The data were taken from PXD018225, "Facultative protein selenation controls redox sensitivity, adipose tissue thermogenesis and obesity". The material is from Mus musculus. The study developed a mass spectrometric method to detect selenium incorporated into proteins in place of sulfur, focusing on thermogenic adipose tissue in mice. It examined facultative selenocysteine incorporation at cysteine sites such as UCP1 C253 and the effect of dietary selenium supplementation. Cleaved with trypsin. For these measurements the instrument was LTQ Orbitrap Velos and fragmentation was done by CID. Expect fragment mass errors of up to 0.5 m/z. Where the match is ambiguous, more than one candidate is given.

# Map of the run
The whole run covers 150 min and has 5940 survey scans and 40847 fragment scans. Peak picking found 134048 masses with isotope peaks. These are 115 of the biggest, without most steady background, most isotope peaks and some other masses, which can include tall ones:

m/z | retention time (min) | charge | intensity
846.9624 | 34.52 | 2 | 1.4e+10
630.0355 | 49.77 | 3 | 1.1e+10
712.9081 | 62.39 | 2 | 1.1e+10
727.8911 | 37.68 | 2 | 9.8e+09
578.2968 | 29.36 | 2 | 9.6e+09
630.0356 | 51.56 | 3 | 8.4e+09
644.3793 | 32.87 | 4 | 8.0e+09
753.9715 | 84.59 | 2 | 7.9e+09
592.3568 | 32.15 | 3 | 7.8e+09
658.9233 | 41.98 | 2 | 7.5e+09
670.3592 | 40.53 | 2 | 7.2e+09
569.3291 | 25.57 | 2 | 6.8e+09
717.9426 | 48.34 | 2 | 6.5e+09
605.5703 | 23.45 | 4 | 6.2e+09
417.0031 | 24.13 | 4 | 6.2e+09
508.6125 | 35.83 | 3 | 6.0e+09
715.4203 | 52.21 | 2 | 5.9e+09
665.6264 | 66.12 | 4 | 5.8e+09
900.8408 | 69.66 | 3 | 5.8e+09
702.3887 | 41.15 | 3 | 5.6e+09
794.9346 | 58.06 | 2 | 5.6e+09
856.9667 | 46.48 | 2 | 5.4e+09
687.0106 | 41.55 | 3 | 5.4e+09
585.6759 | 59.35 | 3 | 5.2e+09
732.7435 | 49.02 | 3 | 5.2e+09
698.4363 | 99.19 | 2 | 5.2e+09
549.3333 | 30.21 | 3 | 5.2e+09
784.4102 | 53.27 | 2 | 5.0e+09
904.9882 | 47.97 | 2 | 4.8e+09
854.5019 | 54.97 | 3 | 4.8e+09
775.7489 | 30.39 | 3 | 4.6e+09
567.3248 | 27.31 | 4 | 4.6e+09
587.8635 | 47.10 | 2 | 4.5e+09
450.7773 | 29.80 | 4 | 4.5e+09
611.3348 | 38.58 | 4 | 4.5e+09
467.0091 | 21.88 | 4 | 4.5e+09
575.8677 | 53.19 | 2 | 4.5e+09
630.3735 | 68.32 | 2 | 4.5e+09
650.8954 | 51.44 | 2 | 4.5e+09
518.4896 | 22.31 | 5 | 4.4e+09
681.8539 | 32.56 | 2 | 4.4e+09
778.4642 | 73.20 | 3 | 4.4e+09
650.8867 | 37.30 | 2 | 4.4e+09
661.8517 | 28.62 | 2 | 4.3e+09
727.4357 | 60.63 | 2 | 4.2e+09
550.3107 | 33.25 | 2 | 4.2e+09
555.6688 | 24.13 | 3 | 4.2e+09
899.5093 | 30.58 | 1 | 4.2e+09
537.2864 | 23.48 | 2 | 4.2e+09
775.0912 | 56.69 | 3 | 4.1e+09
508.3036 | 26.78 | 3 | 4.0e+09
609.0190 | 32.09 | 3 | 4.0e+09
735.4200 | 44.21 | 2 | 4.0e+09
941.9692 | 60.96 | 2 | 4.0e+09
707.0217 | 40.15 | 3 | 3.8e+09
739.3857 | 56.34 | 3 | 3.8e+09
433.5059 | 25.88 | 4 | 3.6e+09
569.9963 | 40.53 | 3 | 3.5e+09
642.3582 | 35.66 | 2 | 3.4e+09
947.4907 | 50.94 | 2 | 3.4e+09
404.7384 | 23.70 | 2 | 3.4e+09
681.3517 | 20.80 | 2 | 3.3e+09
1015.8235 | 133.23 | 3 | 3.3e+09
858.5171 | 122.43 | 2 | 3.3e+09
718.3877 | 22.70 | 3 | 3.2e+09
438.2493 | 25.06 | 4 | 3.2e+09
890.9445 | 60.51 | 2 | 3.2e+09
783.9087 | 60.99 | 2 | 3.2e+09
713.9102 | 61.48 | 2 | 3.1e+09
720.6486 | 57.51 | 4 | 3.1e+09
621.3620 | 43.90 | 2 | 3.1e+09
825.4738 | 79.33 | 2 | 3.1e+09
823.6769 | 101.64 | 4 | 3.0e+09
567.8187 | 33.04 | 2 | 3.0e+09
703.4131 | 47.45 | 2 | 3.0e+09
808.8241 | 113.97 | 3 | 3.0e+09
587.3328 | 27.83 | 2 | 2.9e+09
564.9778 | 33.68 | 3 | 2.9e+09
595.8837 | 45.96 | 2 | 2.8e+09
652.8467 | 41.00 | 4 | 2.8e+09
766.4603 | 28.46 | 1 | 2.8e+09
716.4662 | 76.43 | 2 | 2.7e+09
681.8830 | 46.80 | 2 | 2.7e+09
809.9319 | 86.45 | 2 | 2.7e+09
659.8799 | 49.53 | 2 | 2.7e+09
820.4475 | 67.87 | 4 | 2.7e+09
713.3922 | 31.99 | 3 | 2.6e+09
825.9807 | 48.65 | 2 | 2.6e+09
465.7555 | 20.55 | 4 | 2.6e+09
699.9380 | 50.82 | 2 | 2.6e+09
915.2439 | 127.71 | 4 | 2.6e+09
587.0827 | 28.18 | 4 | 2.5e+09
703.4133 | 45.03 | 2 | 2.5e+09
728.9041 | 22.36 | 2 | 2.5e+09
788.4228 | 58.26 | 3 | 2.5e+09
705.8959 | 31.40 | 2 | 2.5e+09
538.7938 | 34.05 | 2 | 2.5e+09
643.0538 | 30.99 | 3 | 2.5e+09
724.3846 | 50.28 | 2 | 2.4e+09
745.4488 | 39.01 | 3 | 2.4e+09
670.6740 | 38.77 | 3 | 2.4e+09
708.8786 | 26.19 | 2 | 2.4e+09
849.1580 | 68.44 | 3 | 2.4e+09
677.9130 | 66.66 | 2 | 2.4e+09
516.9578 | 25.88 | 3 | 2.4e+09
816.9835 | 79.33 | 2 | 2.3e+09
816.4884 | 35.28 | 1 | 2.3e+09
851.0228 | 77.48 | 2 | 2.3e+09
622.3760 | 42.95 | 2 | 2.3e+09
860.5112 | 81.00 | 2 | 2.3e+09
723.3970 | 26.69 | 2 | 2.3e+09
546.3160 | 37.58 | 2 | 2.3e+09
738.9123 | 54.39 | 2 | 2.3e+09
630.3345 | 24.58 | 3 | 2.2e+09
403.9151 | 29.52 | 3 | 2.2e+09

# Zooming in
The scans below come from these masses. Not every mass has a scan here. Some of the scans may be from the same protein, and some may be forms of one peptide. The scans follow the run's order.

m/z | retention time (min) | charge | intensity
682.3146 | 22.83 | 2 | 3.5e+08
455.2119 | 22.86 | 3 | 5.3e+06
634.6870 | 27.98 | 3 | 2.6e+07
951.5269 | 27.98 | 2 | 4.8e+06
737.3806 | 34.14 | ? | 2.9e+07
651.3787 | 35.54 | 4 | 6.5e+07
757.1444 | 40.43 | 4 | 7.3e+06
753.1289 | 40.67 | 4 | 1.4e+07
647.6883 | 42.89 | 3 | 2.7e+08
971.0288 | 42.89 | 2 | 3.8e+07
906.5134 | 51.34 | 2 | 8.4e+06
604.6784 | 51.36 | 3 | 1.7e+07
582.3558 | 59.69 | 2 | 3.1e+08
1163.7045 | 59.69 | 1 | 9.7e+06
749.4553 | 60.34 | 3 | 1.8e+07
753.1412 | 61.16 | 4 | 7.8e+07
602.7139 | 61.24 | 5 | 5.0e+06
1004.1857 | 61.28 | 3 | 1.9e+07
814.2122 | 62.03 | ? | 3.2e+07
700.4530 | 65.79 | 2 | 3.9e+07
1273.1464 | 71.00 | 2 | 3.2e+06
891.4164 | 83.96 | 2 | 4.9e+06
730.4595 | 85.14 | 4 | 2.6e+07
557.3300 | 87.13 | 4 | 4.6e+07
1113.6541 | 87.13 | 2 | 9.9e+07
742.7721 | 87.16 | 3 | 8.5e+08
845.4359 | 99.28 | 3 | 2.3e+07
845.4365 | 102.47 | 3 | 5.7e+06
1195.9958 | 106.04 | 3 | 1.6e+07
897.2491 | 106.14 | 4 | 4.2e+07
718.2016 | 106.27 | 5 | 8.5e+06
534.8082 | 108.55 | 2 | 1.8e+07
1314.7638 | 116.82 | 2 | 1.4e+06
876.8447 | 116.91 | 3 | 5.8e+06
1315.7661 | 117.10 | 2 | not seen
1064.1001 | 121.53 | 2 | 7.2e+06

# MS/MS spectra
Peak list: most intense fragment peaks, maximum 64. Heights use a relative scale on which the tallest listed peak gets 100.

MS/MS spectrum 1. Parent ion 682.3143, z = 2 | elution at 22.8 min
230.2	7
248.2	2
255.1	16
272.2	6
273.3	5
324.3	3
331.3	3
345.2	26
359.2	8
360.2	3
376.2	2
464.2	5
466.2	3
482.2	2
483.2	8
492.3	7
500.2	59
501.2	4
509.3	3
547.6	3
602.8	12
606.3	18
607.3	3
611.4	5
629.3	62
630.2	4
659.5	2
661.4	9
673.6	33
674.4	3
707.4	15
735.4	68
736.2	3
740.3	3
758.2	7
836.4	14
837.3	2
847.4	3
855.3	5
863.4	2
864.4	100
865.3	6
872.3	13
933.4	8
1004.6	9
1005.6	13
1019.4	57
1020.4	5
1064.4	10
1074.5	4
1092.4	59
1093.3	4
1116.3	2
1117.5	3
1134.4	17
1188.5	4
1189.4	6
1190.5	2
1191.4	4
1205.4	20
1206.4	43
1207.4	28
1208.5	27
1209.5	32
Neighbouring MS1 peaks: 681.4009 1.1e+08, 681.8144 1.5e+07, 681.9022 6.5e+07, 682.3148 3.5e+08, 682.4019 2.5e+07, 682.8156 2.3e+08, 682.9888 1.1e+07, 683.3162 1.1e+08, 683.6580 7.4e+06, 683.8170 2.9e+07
Peptide: [TMT6plex]-DFNEEC[Nethylmaleimide]PR
Probability correct: 99%
From: Scaffold protein ILK (Ilk, O55222)
Interpreted peaks: 255.1 is y2-NH3+, 272.2 is y2+, 345.2 is b1+, 464.2 is a2+, 482.2 is y3-H2O+, 483.2 is y3-NH3+, 492.3 is b2+, 500.2 is y3+, 501.2 is y3+ M+1, 606.3 is b3+, 607.3 is b3+ M+1, 629.3 is y4+, 630.2 is y4+ M+1, 673.6 is parent-H2O++, 707.4 is a4+, 735.4 is b4+, 736.2 is b4+ M+1, 740.3 is y5-H2O+, 758.2 is y5+, 836.4 is a5+, 847.4 is b5-NH3+, 855.3 is y6-NH3+, 864.4 is b5+, 865.3 is b5+ M+1, 872.3 is y6+, 1019.4 is y7+, 1020.4 is y7+ M+1, 1064.4 is a6+, 1074.5 is b6-H2O+, 1092.4 is b6+, 1093.3 is b6+ M+1, 1189.4 is b7+, 1190.5 is b7+ M+1

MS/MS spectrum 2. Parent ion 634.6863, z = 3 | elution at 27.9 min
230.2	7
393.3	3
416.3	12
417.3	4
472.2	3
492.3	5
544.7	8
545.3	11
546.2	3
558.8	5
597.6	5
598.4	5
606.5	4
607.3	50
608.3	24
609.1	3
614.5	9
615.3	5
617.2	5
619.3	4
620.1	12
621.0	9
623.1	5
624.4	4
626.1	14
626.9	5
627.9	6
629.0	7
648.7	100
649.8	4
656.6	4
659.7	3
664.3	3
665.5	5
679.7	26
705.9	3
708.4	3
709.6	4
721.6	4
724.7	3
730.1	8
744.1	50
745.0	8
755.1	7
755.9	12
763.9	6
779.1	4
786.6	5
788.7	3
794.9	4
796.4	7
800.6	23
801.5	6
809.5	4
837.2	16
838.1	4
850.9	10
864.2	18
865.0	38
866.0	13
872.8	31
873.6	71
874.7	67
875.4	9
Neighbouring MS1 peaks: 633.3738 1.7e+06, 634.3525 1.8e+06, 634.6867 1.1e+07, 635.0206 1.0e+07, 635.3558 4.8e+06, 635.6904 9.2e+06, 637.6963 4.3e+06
Peptide: [TMT6plex]-YVDTYK[TMT6plex]EELQR
Probability correct: 95%
From: Torsin-3A (Tor3a, Q9ER38)
Interpreted peaks: 393.3 is b1+, 416.3 is y3+, 417.3 is y3+ M+1, 492.3 is b2+, 545.3 is y4+, 546.2 is y4+ M+1, 607.3 is b3+, 608.3 is b3+ M+1, 648.7 is y8++, 679.7 is b7++, 705.9 is y9++, 708.4 is b4+, 744.1 is b8++, 755.9 is y10++, 800.6 is b9++

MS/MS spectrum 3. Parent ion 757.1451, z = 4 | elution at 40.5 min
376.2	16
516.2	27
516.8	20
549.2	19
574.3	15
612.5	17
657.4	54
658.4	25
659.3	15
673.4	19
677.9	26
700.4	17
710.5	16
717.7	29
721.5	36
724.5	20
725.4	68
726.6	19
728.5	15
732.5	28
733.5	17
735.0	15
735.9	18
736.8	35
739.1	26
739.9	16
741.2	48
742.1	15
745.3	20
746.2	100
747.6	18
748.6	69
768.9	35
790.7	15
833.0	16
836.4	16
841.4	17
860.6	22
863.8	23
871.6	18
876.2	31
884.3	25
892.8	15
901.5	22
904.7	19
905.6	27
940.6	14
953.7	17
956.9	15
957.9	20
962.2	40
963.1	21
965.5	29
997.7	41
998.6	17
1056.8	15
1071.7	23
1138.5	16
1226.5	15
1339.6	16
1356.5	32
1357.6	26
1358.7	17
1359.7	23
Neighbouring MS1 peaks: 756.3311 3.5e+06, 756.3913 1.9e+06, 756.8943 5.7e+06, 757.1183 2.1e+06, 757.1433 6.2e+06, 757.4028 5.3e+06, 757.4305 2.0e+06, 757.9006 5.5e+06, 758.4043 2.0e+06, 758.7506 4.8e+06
Peptide: [TMT6plex]-ENALVQM[Oxidation]ADGSQAQLAMSHLNGHK[TMT6plex] as its M+1 isotope
Probability correct: 75%
Other contenders: [TMT6plex]-ENALVQM[Oxidation]ADGSQAQLAMSHLN[Deamidated]GHK[TMT6plex] - 10%; something else - 15%
Deamidation and a 13C precursor both add about 1 Da.
From: Polypyrimidine tract-binding protein 1 (Ptbp1, P17225)
Interpreted peaks, taking the likeliest candidate: 376.2 is y1+, 612.5 is y9++, 657.4 is b4+, 658.4 is b4+ M+1, 745.3 is b12++, 768.9 is y12++, 876.2 is y14++, 901.5 is b15++, 904.7 is y15++, 962.2 is y16++, 997.7 is y17++

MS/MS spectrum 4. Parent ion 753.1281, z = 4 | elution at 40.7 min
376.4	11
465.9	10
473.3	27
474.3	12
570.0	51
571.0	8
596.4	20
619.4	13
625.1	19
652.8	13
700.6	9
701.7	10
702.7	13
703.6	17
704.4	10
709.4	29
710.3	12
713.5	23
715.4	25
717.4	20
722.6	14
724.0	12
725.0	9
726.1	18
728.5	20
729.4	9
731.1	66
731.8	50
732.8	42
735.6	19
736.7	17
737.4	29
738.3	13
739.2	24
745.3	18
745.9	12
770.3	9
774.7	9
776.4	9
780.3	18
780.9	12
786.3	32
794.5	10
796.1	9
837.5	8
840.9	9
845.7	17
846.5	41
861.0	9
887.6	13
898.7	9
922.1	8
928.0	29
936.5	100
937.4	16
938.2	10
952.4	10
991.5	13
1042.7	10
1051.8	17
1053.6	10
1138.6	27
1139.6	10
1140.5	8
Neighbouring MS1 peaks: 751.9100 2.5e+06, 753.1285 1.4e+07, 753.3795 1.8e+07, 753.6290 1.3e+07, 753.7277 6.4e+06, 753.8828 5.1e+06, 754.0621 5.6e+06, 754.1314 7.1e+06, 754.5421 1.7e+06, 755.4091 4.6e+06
Peptide: [TMT6plex]-AGPGTTYNFPQSPSANEMTNNQPK[TMT6plex]
Probability correct: 90%
From: Melanoma-associated antigen D1 (Maged1, Q9QYH6)
Interpreted peaks: 376.4 is y1+, 473.3 is y2+, 474.3 is y2+ M+1, 570.0 is b9++, 715.4 is y4+, 726.1 is b12++, 731.8 is y11++, 774.7 is b13++, 936.5 is y15++, 991.5 is b8+, 1138.6 is b9+, 1139.6 is b9+ M+1

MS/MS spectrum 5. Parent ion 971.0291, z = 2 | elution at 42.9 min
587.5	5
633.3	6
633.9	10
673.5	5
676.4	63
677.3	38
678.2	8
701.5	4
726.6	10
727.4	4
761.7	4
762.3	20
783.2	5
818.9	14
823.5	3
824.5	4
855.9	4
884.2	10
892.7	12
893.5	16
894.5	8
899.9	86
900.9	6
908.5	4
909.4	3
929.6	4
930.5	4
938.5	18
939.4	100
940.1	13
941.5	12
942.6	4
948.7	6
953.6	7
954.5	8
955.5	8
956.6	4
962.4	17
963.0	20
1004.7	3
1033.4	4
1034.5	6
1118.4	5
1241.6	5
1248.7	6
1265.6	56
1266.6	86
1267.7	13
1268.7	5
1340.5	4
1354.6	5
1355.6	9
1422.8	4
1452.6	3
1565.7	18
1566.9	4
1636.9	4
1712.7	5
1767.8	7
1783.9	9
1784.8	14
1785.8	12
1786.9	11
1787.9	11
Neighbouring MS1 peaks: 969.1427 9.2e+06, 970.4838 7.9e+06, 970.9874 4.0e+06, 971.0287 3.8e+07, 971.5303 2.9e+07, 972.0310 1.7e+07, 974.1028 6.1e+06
Peptide: [TMT6plex]-K[TMT6plex]NSSQFDWALMR
Probability correct: 99%
From: Leucine-rich PPR motif-containing protein, mitochondrial (Lrpprc, Q6PB66)
Interpreted peaks: 587.5 is b1+, 673.5 is a2+, 676.4 is y5+, 701.5 is b2+, 726.6 is b8++, 884.2 is b11++, 938.5 is y7+, 962.4 is parent-H2O++, 1248.7 is b7-NH3+, 1265.6 is b7+, 1354.6 is y11+

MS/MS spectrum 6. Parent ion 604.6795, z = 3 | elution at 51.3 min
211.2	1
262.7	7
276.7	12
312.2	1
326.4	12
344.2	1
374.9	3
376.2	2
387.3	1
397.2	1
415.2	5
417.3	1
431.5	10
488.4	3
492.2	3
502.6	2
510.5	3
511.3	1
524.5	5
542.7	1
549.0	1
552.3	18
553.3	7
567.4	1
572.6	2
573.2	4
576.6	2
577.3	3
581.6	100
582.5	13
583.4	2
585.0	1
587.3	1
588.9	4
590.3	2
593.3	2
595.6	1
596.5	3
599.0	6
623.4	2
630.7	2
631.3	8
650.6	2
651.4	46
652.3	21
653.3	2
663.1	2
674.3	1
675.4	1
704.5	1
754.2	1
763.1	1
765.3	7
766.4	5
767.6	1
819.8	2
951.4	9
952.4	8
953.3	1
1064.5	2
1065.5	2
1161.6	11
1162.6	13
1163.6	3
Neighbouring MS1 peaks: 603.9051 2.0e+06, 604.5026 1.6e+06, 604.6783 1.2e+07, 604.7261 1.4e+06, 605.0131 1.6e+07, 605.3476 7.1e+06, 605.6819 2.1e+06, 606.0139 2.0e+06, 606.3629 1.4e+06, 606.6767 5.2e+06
Peptide: [TMT6plex]-NAHVPLWNYTVLR
Probability correct: 99%
From: Vitamin K-dependent gamma-carboxylase (Ggcx, Q9QYC7)
Interpreted peaks: 276.7 is b3++, 326.4 is b4++ or y5++, 415.2 is b2+, 431.5 is b6++, 552.3 is b3+, 553.3 is b3+ M+1, 581.6 is y9++ or b8++, 623.4 is a4+, 631.3 is y10++, 651.4 is y5+ or b4+, 765.3 is y6+, 951.4 is y7+, 1064.5 is y8+, 1161.6 is y9+ or b8+

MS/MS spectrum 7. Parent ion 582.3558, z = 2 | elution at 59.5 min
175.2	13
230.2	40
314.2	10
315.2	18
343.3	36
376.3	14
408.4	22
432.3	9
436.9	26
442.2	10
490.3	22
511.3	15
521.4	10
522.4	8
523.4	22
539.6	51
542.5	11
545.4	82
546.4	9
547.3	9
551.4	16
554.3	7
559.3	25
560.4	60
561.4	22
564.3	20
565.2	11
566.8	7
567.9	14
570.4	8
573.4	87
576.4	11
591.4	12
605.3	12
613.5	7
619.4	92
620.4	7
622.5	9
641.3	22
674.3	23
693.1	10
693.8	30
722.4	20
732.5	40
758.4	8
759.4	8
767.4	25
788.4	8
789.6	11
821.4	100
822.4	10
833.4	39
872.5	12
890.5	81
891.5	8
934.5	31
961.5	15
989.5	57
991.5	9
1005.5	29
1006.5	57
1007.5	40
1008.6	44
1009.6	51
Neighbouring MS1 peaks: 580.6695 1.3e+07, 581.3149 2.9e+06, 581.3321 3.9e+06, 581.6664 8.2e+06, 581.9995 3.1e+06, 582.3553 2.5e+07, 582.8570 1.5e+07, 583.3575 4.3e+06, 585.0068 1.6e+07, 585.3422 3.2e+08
Peptide: [TMT6plex]-LFELTGVR
Probability correct: 99%
From: VIP36-like protein (Lman2l, P59481)
Interpreted peaks: 175.2 is y1+, 314.2 is y3-NH3+, 315.2 is a1+, 343.3 is b1+, 432.3 is y4+, 490.3 is b2+, 545.4 is y5+, 546.4 is y5+ M+1, 573.4 is parent-H2O++, 591.4 is a3+, 619.4 is b3+, 620.4 is b3+ M+1, 674.3 is y6+, 732.5 is b4+, 821.4 is y7+, 822.4 is y7+ M+1, 833.4 is b5+, 872.5 is b6-H2O+, 890.5 is b6+, 891.5 is b6+ M+1, 961.5 is a7+, 989.5 is b7+

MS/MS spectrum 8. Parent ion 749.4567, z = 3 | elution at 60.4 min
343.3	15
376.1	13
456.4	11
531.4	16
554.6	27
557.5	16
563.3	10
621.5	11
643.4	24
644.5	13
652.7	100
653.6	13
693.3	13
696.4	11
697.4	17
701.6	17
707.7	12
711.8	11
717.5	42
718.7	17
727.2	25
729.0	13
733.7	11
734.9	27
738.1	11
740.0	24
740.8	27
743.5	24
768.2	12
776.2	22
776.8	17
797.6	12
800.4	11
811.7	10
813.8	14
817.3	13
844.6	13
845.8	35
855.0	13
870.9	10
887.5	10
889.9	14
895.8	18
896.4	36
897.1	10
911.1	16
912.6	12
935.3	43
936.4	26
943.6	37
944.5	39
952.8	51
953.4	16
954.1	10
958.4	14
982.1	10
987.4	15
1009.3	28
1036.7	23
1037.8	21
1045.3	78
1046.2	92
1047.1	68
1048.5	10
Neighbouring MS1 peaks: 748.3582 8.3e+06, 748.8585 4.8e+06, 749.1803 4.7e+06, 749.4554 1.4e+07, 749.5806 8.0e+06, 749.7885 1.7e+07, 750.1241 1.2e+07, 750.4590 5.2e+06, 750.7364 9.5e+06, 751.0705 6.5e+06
Peptide: [TMT6plex]-LLTGSLEPVK[TMT6plex]ENMK[TMT6plex]
Probability correct: 99%
From: Transcription termination factor 3, mitochondrial (Mterf3, Q8R3J4)
Interpreted peaks: 343.3 is b1+, 376.1 is y1+ or y4++, 456.4 is b2+, 557.5 is b3+, 621.5 is y3+, 652.7 is y7++, 701.6 is b5+, 813.8 is b11++, 845.8 is y11++, 896.4 is y12++, 943.6 is b7+, 952.8 is y13++

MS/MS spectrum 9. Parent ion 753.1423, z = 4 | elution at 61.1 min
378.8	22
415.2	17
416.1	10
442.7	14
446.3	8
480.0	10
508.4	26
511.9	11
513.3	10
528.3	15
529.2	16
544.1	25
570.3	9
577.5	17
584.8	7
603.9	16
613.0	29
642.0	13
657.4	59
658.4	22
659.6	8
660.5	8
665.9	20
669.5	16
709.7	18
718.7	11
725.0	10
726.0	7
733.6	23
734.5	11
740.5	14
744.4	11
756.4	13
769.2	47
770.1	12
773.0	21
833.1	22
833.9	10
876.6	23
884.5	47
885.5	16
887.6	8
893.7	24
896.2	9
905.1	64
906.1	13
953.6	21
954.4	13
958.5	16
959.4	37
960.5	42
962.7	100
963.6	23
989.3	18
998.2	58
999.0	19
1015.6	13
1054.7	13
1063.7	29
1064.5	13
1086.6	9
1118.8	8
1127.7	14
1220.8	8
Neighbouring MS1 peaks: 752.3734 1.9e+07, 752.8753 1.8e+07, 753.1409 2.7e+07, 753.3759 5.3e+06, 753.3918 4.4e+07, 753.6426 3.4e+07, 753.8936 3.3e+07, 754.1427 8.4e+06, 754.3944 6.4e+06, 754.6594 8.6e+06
Peptide: [TMT6plex]-ENALVQMADGSQAQLAMSHLN[Deamidated]GHK[TMT6plex]
Probability correct: 90%
From: Polypyrimidine tract-binding protein 1 (Ptbp1, P17225)
Interpreted peaks: 511.9 is y7++, 513.3 is y2+, 544.1 is b3+, 570.3 is y3+, 577.5 is y8++, 584.8 is y14+++, 613.0 is y9++, 657.4 is b4+, 658.4 is b4+ M+1, 665.9 is y17+++, 669.5 is y10++, 756.4 is b5+, 769.2 is y12++, 773.0 is b13++, 833.1 is y13++, 876.6 is y14++, 884.5 is b6+, 885.5 is b6+ M+1, 893.7 is b15++, 905.1 is y15++, 962.7 is y16++, 998.2 is y17++, 1015.6 is b7+, 1063.7 is y18++, 1086.6 is b8+, 1127.7 is y19++, 1220.8 is b21++

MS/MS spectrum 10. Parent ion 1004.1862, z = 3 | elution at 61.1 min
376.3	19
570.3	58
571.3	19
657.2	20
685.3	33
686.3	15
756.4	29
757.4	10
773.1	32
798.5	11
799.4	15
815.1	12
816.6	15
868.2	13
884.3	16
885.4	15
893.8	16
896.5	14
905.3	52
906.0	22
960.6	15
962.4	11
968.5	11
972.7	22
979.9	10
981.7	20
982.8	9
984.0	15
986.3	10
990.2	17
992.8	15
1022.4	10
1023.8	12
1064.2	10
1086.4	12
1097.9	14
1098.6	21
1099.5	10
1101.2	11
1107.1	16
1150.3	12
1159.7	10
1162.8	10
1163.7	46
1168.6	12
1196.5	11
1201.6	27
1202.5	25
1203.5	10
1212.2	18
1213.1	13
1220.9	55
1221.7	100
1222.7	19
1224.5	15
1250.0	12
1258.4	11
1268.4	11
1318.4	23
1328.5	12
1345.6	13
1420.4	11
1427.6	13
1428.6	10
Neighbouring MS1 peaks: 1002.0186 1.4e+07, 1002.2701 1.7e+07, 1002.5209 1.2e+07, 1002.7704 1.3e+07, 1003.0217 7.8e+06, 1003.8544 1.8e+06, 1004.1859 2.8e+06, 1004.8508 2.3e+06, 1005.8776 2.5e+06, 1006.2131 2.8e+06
Peptide: [TMT6plex]-ENALVQMADGSQAQLAMSHLN[Deamidated]GHK[TMT6plex] as its M+1 isotope
Probability correct: 35%
Other contenders: something else - 65%
From: Polypyrimidine tract-binding protein 1 (Ptbp1, P17225), if the peptide is right
Interpreted peaks: 376.3 is y1+, 570.3 is y3+, 571.3 is y3+ M+1, 685.3 is y4+, 686.3 is y4+ M+1, 756.4 is b5+, 757.4 is b5+ M+1, 773.1 is b13++, 798.5 is y5+, 905.3 is y15++, 962.4 is y16++, 1022.4 is y7+, 1201.6 is b9+, 1202.5 is b9+ M+1, 1220.9 is b21++, 1224.5 is y9+, 1345.6 is b11+

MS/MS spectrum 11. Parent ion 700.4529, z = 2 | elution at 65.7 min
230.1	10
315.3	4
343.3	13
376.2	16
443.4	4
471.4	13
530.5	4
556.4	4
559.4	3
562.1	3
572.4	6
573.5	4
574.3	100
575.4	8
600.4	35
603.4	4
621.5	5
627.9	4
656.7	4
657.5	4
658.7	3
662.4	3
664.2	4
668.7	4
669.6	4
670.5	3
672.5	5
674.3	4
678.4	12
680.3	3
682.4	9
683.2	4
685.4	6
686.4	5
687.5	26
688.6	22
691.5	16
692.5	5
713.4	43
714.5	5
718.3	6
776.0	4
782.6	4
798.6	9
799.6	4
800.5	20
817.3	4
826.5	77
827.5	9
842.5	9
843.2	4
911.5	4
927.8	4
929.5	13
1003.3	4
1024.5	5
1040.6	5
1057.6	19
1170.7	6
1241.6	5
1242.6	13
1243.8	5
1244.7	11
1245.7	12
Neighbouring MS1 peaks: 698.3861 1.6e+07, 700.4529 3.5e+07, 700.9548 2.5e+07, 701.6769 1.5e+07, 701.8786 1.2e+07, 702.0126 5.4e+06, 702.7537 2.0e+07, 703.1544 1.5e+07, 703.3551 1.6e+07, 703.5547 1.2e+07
Peptide: [TMT6plex]-LQELLPTK[TMT6plex]
Probability correct: 99%
From: Vitamin K-dependent gamma-carboxylase (Ggcx, Q9QYC7)
Interpreted peaks: 315.3 is a1+, 343.3 is b1+, 376.2 is y1+, 443.4 is a2+, 471.4 is b2+, 572.4 is a3+, 574.3 is y3+, 575.4 is y3+ M+1, 600.4 is b3+, 685.4 is a4+, 687.5 is y4+, 691.5 is parent-H2O++, 713.4 is b4+, 714.5 is b4+ M+1, 782.6 is y5-H2O+, 798.6 is a5+, 800.5 is y5+, 826.5 is b5+, 827.5 is b5+ M+1, 911.5 is y6-H2O+, 929.5 is y6+, 1024.5 is b7+, 1040.6 is y7-NH3+, 1057.6 is y7+

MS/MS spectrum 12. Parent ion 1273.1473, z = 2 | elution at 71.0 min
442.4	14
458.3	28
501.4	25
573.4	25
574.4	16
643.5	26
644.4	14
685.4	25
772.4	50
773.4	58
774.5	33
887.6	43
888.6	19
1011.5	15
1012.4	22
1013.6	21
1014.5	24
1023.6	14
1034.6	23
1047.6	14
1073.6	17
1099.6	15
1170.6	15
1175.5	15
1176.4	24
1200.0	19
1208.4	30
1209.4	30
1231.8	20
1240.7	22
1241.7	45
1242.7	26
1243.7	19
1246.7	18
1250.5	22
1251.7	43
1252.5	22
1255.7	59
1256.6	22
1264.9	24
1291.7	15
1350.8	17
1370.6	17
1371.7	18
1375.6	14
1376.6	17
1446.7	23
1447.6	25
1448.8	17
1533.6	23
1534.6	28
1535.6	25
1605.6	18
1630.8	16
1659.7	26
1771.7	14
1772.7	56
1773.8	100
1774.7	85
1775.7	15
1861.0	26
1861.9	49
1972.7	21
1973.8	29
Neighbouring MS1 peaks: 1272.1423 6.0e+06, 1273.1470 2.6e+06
Peptide: [TMT6plex]-VLSN[Deamidated]EPAASAAEEEVEDDALVR as its M+1 isotope
Probability correct: 40%
Other contenders: [TMT6plex]-VLSNEPAASAAEEEVEDDALVR as its M+2 isotope - 35%; something else - 25%
Deamidation and a 13C precursor both add about 1 Da.
From: Tubulin-specific chaperone D (Tbcd, Q8BYA0), if the peptide is right
Interpreted peaks, taking the likeliest candidate: 442.4 is b2+, 458.3 is y4+, 501.4 is a3+, 573.4 is y5+, 643.5 is y11-H2O++, 773.4 is b5+, 774.5 is b5+ M+1, 1012.4 is b8+, 1099.6 is b9+, 1170.6 is b10+, 1241.7 is b11+, 1242.7 is b11+ M+1, 1370.6 is b12+, 1771.7 is y17+

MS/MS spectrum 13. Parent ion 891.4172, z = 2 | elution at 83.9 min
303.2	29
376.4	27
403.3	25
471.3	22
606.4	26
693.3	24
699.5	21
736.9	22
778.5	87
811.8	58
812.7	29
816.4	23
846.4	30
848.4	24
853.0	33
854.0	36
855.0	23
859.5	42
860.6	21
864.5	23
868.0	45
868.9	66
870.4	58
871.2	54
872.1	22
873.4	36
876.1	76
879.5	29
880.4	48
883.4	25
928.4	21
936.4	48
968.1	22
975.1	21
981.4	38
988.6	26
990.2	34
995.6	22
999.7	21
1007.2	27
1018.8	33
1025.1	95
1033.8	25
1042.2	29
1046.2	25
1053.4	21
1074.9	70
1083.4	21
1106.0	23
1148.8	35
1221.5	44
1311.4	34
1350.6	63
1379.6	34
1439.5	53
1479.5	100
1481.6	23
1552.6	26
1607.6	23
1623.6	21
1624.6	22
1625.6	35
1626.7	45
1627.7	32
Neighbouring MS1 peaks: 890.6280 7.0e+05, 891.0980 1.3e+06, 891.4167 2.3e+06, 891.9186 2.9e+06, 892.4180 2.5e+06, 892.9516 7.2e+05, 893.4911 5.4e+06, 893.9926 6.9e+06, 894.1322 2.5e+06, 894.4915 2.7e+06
Peptide: [TMT6plex]-IQC[Nethylmaleimide]FC[Nethylmaleimide]FEEQR
Probability correct: 99%
From: Cytochrome c oxidase assembly protein COX11, mitochondrial (Cox11, Q6P8I6)
Interpreted peaks: 303.2 is y2+, 471.3 is b2+, 699.5 is b3+, 846.4 is b4+, 936.4 is y6+, 1083.4 is y7+, 1221.5 is b6+, 1311.4 is y8+, 1350.6 is b7+, 1439.5 is y9+, 1479.5 is b8+, 1607.6 is b9+

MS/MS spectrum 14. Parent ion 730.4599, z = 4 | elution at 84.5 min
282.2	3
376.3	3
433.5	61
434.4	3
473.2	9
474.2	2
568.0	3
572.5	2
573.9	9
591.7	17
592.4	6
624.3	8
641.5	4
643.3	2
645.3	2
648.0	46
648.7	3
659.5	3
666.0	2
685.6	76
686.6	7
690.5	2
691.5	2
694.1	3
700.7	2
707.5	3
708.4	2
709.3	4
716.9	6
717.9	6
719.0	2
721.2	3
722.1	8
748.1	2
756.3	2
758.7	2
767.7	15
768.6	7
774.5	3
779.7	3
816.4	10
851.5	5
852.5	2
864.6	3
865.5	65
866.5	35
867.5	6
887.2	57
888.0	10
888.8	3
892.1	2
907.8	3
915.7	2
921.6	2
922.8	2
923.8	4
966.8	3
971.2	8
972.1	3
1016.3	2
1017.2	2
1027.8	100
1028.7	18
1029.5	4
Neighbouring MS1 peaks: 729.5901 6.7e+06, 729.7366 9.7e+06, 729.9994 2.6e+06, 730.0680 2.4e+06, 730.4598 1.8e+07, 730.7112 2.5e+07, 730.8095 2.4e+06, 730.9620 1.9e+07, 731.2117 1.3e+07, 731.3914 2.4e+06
Peptide: [TMT6plex]-LK[TMT6plex]AEPAAPPVTPAAPALPPVVPK[TMT6plex]
Probability correct: 99%
From: Protein PRRC2A (Prrc2a, Q7TSC1)
Interpreted peaks: 376.3 is y1+, 433.5 is y6++, 473.2 is y2+, 474.2 is y2+ M+1, 572.5 is y3+, 573.9 is y9++, 767.7 is b11++, 816.4 is b12++, 851.5 is b13++, 865.5 is y6+, 866.5 is y6+ M+1, 887.2 is b14++, 971.2 is b16++, 1027.8 is b17++

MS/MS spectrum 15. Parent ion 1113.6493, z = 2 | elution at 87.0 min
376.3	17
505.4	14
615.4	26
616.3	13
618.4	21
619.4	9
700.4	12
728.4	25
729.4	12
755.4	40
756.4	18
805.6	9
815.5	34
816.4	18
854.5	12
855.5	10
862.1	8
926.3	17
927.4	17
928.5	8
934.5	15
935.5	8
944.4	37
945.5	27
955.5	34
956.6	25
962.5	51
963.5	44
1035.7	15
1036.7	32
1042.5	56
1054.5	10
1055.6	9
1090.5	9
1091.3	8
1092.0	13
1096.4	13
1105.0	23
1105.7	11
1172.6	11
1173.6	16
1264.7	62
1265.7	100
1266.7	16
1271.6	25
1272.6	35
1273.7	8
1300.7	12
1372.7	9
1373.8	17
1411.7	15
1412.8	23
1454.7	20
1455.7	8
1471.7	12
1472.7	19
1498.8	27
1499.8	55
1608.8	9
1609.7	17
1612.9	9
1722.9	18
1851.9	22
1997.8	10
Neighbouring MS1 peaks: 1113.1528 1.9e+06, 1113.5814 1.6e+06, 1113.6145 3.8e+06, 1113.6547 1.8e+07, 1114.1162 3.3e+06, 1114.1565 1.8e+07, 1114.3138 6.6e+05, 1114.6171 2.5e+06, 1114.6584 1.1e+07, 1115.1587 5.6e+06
Peptide: [TMT6plex]-PSSNISFPLVTVHLEK[TMT6plex]
Probability correct: 99%
From: Leucine-rich PPR motif-containing protein, mitochondrial (Lrpprc, Q6PB66)
Interpreted peaks: 376.3 is y1+, 505.4 is y2+, 615.4 is b4+, 616.3 is b4+ M+1, 618.4 is y3+, 619.4 is y3+ M+1, 700.4 is a5+, 728.4 is b5+, 729.4 is b5+ M+1, 755.4 is y4+, 756.4 is y4+ M+1, 815.5 is b6+, 816.4 is b6+ M+1, 854.5 is y5+, 934.5 is a7+, 944.4 is b7-H2O+, 955.5 is y6+, 956.6 is y6+ M+1, 962.5 is b7+, 1036.7 is y7-H2O+, 1042.5 is b8-NH3+, 1054.5 is y7+, 1172.6 is b9+, 1264.7 is y9+, 1271.6 is b10+, 1372.7 is b11+, 1411.7 is y10+, 1454.7 is b12-NH3+, 1455.7 is b12-NH3+ M+1, 1471.7 is b12+, 1498.8 is y11+, 1608.8 is b13+

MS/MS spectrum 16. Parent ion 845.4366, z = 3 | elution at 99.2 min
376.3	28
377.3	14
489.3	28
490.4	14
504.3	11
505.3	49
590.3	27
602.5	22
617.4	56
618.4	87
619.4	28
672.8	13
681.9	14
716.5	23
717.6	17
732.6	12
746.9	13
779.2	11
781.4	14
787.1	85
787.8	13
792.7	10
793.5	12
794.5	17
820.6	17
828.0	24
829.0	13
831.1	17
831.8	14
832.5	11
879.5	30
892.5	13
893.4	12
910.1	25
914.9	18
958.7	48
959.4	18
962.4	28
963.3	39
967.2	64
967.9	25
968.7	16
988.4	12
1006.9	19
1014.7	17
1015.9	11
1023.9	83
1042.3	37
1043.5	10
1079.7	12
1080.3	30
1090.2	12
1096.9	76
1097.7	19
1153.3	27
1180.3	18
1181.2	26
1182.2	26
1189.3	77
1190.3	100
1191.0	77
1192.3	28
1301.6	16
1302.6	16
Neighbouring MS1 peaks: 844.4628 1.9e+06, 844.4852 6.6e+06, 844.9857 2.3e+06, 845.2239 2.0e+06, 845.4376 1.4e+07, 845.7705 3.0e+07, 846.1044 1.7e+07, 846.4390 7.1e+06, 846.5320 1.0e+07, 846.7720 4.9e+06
Peptide: [TMT6plex]-LFEC[Nethylmaleimide]DRDQMYYNLLK[TMT6plex]
Probability correct: 99%
From: Leucine-rich PPR motif-containing protein, mitochondrial (Lrpprc, Q6PB66)
Interpreted peaks: 376.3 is y1+, 489.3 is y2+, 602.5 is y3+, 617.4 is b7++, 716.5 is y4+, 746.9 is b9++, 787.1 is y10++, 879.5 is y5+, 910.1 is b11++, 958.7 is y12++, 962.4 is b5+, 967.2 is b12++, 1023.9 is b13++, 1080.3 is b14++, 1096.9 is y14++, 1301.6 is y8+, 1302.6 is y8+ M+1

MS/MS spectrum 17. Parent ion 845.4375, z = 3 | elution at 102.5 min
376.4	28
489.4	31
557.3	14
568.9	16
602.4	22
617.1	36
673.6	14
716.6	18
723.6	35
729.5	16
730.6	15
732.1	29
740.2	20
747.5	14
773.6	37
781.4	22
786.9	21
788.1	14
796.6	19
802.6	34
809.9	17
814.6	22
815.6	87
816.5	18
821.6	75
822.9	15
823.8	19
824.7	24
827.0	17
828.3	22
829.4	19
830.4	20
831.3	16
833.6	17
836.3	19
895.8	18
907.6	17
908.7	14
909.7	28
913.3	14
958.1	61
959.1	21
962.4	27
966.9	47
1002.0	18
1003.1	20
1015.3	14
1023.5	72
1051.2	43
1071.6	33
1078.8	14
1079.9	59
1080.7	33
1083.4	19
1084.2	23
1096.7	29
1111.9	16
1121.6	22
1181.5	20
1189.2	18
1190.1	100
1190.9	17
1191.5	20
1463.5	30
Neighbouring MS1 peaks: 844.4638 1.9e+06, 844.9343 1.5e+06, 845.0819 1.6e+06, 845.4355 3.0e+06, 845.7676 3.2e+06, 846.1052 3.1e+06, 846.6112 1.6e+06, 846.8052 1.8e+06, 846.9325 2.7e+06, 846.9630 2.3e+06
The same precursor as scan 16, but 3 min later. Recurring here: that scan's b12++, b14++, y1+, y2+, y3+, y4+, y10++ and y14++.
Peptide: [TMT6plex]-LFEC[Nethylmaleimide]DRDQMYYNLLK[TMT6plex]
Probability correct: 99%
From: Leucine-rich PPR motif-containing protein, mitochondrial (Lrpprc, Q6PB66)
Interpreted peaks: 376.4 is y1+, 489.4 is y2+, 602.4 is y3+, 617.1 is b7++, 716.6 is y4+, 786.9 is y10++, 828.3 is b10++, 958.1 is b12-H2O++ or y12++, 962.4 is b5+, 966.9 is b12++, 1079.9 is b14++, 1096.7 is y14++

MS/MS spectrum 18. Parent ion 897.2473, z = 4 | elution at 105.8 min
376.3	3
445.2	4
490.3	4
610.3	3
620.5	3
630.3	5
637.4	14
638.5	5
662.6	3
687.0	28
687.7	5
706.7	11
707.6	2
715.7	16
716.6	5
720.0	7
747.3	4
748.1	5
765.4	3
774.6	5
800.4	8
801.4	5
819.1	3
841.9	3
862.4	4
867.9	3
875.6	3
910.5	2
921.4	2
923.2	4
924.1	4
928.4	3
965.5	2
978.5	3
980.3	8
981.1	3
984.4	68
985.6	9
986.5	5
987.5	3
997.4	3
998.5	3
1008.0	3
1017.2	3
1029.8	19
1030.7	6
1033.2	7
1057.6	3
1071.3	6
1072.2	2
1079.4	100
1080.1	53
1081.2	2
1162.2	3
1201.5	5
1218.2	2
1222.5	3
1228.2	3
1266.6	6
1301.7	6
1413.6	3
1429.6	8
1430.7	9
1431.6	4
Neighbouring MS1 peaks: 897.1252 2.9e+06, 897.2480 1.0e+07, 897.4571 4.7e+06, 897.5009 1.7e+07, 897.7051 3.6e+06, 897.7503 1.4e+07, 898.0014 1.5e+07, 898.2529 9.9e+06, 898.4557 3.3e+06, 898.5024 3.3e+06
Peptide: [TMT6plex]-NPTDK[TMT6plex]PVIGISTYNVVPFEAGQYFNK[TMT6plex]
Probability correct: 99%
From: Cytochrome c oxidase assembly protein COX11, mitochondrial (Cox11, Q6P8I6)
Interpreted peaks: 376.3 is y1+, 490.3 is y2+, 637.4 is y3+, 638.5 is y3+ M+1, 715.7 is y10++, 800.4 is y4+, 910.5 is y5-H2O+, 923.2 is b13++, 928.4 is y5+, 1029.8 is b15++, 1079.4 is b16++, 1429.6 is y10+, 1430.7 is y10+ M+1

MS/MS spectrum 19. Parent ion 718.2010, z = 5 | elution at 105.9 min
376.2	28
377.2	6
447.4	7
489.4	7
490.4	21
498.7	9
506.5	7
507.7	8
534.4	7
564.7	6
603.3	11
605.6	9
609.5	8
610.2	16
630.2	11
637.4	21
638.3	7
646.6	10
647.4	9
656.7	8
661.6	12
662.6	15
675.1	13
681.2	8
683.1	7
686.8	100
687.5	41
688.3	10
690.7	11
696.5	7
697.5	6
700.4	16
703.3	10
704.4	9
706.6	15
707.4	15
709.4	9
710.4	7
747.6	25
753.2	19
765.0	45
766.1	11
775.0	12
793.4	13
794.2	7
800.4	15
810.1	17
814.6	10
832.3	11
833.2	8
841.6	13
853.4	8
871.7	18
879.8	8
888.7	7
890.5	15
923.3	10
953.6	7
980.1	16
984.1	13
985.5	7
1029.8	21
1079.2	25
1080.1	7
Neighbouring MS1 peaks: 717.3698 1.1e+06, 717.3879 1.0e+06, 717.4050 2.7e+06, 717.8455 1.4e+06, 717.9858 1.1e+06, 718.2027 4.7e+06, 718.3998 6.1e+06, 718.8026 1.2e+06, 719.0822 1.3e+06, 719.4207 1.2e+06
Peptide: [TMT6plex]-NPTDK[TMT6plex]PVIGISTYNVVPFEAGQYFNK[TMT6plex] as its M+1 isotope
Probability correct: 99%
From: Cytochrome c oxidase assembly protein COX11, mitochondrial (Cox11, Q6P8I6)
Interpreted peaks: 376.2 is y1+, 377.2 is y1+ M+1, 490.4 is y2+, 507.7 is b5++, 637.4 is y3+, 638.3 is y3+ M+1, 662.6 is b8++, 747.6 is b10++, 765.0 is y11++, 800.4 is y4+, 814.6 is y12++, 841.6 is b12++, 871.7 is y13++, 923.3 is b13++, 980.1 is b14++, 985.5 is y6+, 1029.8 is b15++, 1079.2 is b16++

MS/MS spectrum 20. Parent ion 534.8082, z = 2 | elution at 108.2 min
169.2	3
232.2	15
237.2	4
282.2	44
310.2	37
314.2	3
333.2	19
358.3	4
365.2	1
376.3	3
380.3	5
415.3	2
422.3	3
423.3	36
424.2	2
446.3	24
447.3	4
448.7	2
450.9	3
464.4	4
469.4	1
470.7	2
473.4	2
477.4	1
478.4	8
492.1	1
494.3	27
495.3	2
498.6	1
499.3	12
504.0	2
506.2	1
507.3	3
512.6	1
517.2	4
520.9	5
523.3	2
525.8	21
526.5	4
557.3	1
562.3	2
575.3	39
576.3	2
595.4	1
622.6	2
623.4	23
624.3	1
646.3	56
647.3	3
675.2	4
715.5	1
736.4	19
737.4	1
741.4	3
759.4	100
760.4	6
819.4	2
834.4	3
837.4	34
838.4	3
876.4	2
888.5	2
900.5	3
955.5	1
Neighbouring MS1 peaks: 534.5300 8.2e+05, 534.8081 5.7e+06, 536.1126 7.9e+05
Peptide: not identified

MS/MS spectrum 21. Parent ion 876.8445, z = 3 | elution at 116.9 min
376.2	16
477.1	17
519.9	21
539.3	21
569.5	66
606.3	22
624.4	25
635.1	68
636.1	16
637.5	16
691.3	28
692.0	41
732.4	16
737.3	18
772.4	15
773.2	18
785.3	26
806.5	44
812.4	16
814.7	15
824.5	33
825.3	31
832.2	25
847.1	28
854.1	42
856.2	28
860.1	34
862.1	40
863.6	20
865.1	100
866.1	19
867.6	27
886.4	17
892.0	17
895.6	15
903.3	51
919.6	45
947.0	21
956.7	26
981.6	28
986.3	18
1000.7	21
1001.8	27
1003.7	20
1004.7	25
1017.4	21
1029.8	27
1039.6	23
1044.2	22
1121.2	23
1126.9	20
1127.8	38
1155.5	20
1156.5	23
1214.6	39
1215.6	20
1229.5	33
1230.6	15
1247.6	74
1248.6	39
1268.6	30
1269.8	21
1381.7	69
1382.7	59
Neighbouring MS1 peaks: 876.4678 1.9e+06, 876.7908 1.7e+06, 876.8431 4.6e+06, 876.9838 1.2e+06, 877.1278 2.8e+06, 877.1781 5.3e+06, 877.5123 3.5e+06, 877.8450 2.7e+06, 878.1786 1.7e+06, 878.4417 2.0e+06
Peptide: [TMT6plex]-LNPSLSQSVILPGGLVSMETK[TMT6plex]
Probability correct: 90%
From: Transcription factor 20 (Tcf20, Q9EPQ8)
Interpreted peaks: 376.2 is y1+, 477.1 is y2+, 606.3 is y3+, 624.4 is y10++, 635.1 is b10++, 691.3 is b11++, 824.5 is y5+, 903.3 is b16++, 1039.6 is b8-NH3+, 1155.5 is b9+, 1247.6 is y10+, 1248.6 is y10+ M+1, 1268.6 is b10+, 1269.8 is b10+ M+1, 1381.7 is b11+, 1382.7 is b11+ M+1

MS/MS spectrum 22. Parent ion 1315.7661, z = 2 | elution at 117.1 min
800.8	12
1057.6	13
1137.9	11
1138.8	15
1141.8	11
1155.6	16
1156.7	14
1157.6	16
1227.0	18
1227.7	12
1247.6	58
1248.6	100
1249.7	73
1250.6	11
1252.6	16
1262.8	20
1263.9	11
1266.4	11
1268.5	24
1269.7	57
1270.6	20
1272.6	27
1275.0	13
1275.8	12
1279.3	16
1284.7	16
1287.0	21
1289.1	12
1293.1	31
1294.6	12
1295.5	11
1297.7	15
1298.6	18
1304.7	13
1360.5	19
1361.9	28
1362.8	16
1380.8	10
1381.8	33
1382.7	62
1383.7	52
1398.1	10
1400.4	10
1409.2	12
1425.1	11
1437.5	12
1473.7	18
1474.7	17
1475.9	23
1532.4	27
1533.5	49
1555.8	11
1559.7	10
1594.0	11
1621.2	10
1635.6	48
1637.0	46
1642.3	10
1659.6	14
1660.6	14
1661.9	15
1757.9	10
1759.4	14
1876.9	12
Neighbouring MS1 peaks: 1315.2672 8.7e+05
Peptide: [TMT6plex]-LNPSLSQSVILPGGLVSMETK[TMT6plex] as its M+2 isotope
Probability correct: 40%
Other contenders: [TMT6plex]-LN[Deamidated]PSLSQSVILPGGLVSMETK[TMT6plex] as its M+1 isotope - 15%; something else - 45%
Deamidation and a 13C precursor both add about 1 Da.
From: Transcription factor 20 (Tcf20, Q9EPQ8), if the peptide is right
Interpreted peaks, taking the likeliest candidate: 1155.6 is b9+, 1156.7 is b9+ M+1, 1247.6 is y10+, 1268.5 is b10+, 1360.5 is y11+, 1381.8 is b11+, 1473.7 is y12+, 1474.7 is y12+ M+1, 1555.8 is y13-NH3+, 1659.6 is y14+, 1660.6 is y14+ M+1

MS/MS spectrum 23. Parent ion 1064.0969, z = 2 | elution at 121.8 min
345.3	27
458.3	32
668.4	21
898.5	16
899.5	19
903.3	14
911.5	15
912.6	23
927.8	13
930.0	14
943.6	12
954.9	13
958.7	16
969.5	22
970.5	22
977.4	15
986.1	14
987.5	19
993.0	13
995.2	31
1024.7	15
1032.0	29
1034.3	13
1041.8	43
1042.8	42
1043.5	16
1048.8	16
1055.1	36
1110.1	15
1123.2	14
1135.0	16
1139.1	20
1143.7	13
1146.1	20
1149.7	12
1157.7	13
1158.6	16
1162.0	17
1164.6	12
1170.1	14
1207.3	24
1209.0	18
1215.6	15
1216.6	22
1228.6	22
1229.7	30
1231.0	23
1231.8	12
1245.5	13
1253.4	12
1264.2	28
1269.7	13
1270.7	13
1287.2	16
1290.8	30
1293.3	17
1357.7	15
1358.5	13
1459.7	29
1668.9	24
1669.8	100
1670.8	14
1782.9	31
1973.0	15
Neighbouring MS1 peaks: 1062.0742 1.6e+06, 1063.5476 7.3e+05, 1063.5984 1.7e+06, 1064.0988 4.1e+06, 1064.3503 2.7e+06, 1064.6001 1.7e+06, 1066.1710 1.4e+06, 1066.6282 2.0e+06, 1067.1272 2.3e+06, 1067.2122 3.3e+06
Peptide: [TMT6plex]-DLPITEAVFSALVTGHAR as its M+1 isotope
Probability correct: 65%
Other contenders: something else - 35%
From: Leucine-rich PPR motif-containing protein, mitochondrial (Lrpprc, Q6PB66), if the peptide is right
Interpreted peaks: 345.3 is b1+, 458.3 is b2+, 668.4 is b4+, 898.5 is b6+, 911.5 is y9+, 969.5 is b7+, 1157.7 is y11+, 1215.6 is b9+, 1228.6 is y12+, 1357.7 is y13+, 1668.9 is y16+

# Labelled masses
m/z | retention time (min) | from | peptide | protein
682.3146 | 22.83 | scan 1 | [TMT6plex]-DFNEEC[Nethylmaleimide]PR | Ilk
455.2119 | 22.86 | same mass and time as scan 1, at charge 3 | [TMT6plex]-DFNEEC[Nethylmaleimide]PR | Ilk
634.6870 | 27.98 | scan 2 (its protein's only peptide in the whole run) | [TMT6plex]-YVDTYK[TMT6plex]EELQR | Tor3a (rests on one peptide)
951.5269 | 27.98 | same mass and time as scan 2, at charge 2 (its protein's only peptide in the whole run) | [TMT6plex]-YVDTYK[TMT6plex]EELQR | Tor3a (rests on one peptide)
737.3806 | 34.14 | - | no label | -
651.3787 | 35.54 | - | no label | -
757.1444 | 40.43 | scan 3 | [TMT6plex]-ENALVQM[Oxidation]ADGSQAQLAMSHLNGHK[TMT6plex] as its M+1 isotope (uncertain) | Ptbp1
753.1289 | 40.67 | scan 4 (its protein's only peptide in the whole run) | [TMT6plex]-AGPGTTYNFPQSPSANEMTNNQPK[TMT6plex] | Maged1 (rests on one peptide)
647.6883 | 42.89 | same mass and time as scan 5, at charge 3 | [TMT6plex]-K[TMT6plex]NSSQFDWALMR | Lrpprc
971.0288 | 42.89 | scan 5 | [TMT6plex]-K[TMT6plex]NSSQFDWALMR | Lrpprc
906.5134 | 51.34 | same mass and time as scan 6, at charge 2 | [TMT6plex]-NAHVPLWNYTVLR | Ggcx
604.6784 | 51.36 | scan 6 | [TMT6plex]-NAHVPLWNYTVLR | Ggcx
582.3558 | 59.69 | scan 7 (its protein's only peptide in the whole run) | [TMT6plex]-LFELTGVR | Lman2l (rests on one peptide)
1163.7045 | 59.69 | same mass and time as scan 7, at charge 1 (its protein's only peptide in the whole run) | [TMT6plex]-LFELTGVR | Lman2l (rests on one peptide)
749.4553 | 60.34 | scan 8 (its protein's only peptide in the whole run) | [TMT6plex]-LLTGSLEPVK[TMT6plex]ENMK[TMT6plex] | Mterf3 (rests on one peptide)
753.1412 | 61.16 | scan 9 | [TMT6plex]-ENALVQMADGSQAQLAMSHLN[Deamidated]GHK[TMT6plex] | Ptbp1
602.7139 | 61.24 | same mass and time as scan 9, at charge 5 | [TMT6plex]-ENALVQMADGSQAQLAMSHLN[Deamidated]GHK[TMT6plex] | Ptbp1
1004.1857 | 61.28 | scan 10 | [TMT6plex]-ENALVQMADGSQAQLAMSHLN[Deamidated]GHK[TMT6plex] as its M+1 isotope (only a guess) | Ptbp1, if the peptide is right
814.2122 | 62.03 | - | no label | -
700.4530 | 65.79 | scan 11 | [TMT6plex]-LQELLPTK[TMT6plex] | Ggcx
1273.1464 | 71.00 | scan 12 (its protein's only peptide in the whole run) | [TMT6plex]-VLSN[Deamidated]EPAASAAEEEVEDDALVR as its M+1 isotope (only a guess) | Tbcd, if the peptide is right (rests on one peptide)
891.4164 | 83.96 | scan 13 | [TMT6plex]-IQC[Nethylmaleimide]FC[Nethylmaleimide]FEEQR | Cox11
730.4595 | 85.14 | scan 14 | [TMT6plex]-LK[TMT6plex]AEPAAPPVTPAAPALPPVVPK[TMT6plex] | Prrc2a
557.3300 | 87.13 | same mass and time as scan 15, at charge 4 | [TMT6plex]-PSSNISFPLVTVHLEK[TMT6plex] | Lrpprc
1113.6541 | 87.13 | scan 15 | [TMT6plex]-PSSNISFPLVTVHLEK[TMT6plex] | Lrpprc
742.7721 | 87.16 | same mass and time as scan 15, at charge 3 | [TMT6plex]-PSSNISFPLVTVHLEK[TMT6plex] | Lrpprc
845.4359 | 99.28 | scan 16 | [TMT6plex]-LFEC[Nethylmaleimide]DRDQMYYNLLK[TMT6plex] | Lrpprc
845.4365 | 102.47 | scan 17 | [TMT6plex]-LFEC[Nethylmaleimide]DRDQMYYNLLK[TMT6plex] | Lrpprc
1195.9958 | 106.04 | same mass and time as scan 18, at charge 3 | [TMT6plex]-NPTDK[TMT6plex]PVIGISTYNVVPFEAGQYFNK[TMT6plex] | Cox11
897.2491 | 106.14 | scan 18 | [TMT6plex]-NPTDK[TMT6plex]PVIGISTYNVVPFEAGQYFNK[TMT6plex] | Cox11
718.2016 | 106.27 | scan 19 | [TMT6plex]-NPTDK[TMT6plex]PVIGISTYNVVPFEAGQYFNK[TMT6plex] as its M+1 isotope | Cox11
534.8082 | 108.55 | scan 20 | no label | -
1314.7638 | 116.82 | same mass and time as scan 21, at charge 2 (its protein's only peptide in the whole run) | [TMT6plex]-LNPSLSQSVILPGGLVSMETK[TMT6plex] | Tcf20 (rests on one peptide)
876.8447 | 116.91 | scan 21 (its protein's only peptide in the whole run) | [TMT6plex]-LNPSLSQSVILPGGLVSMETK[TMT6plex] | Tcf20 (rests on one peptide)
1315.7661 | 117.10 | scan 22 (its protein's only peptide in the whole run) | [TMT6plex]-LNPSLSQSVILPGGLVSMETK[TMT6plex] as its M+2 isotope (only a guess) | Tcf20, if the peptide is right (rests on one peptide)
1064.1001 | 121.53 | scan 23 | [TMT6plex]-DLPITEAVFSALVTGHAR as its M+1 isotope (uncertain) | Lrpprc, if the peptide is right

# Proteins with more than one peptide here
- Scans 5, 15, 16 and 17: 3 peptides of Leucine-rich PPR motif-containing protein, mitochondrial (Lrpprc, Q6PB66). These scans cover residues 77-88, 819-834 and 948-962 of its 1392 residues. Scan 23 may belong here too.
- Scans 6 and 11: 2 peptides of Vitamin K-dependent gamma-carboxylase (Ggcx, Q9QYC7). These scans cover residues 192-204 and 327-334 of its 757 residues.
- Scans 13, 18 and 19: 2 peptides of Cytochrome c oxidase assembly protein COX11, mitochondrial (Cox11, Q6P8I6). These scans cover residues 188-223 of its 275 residues.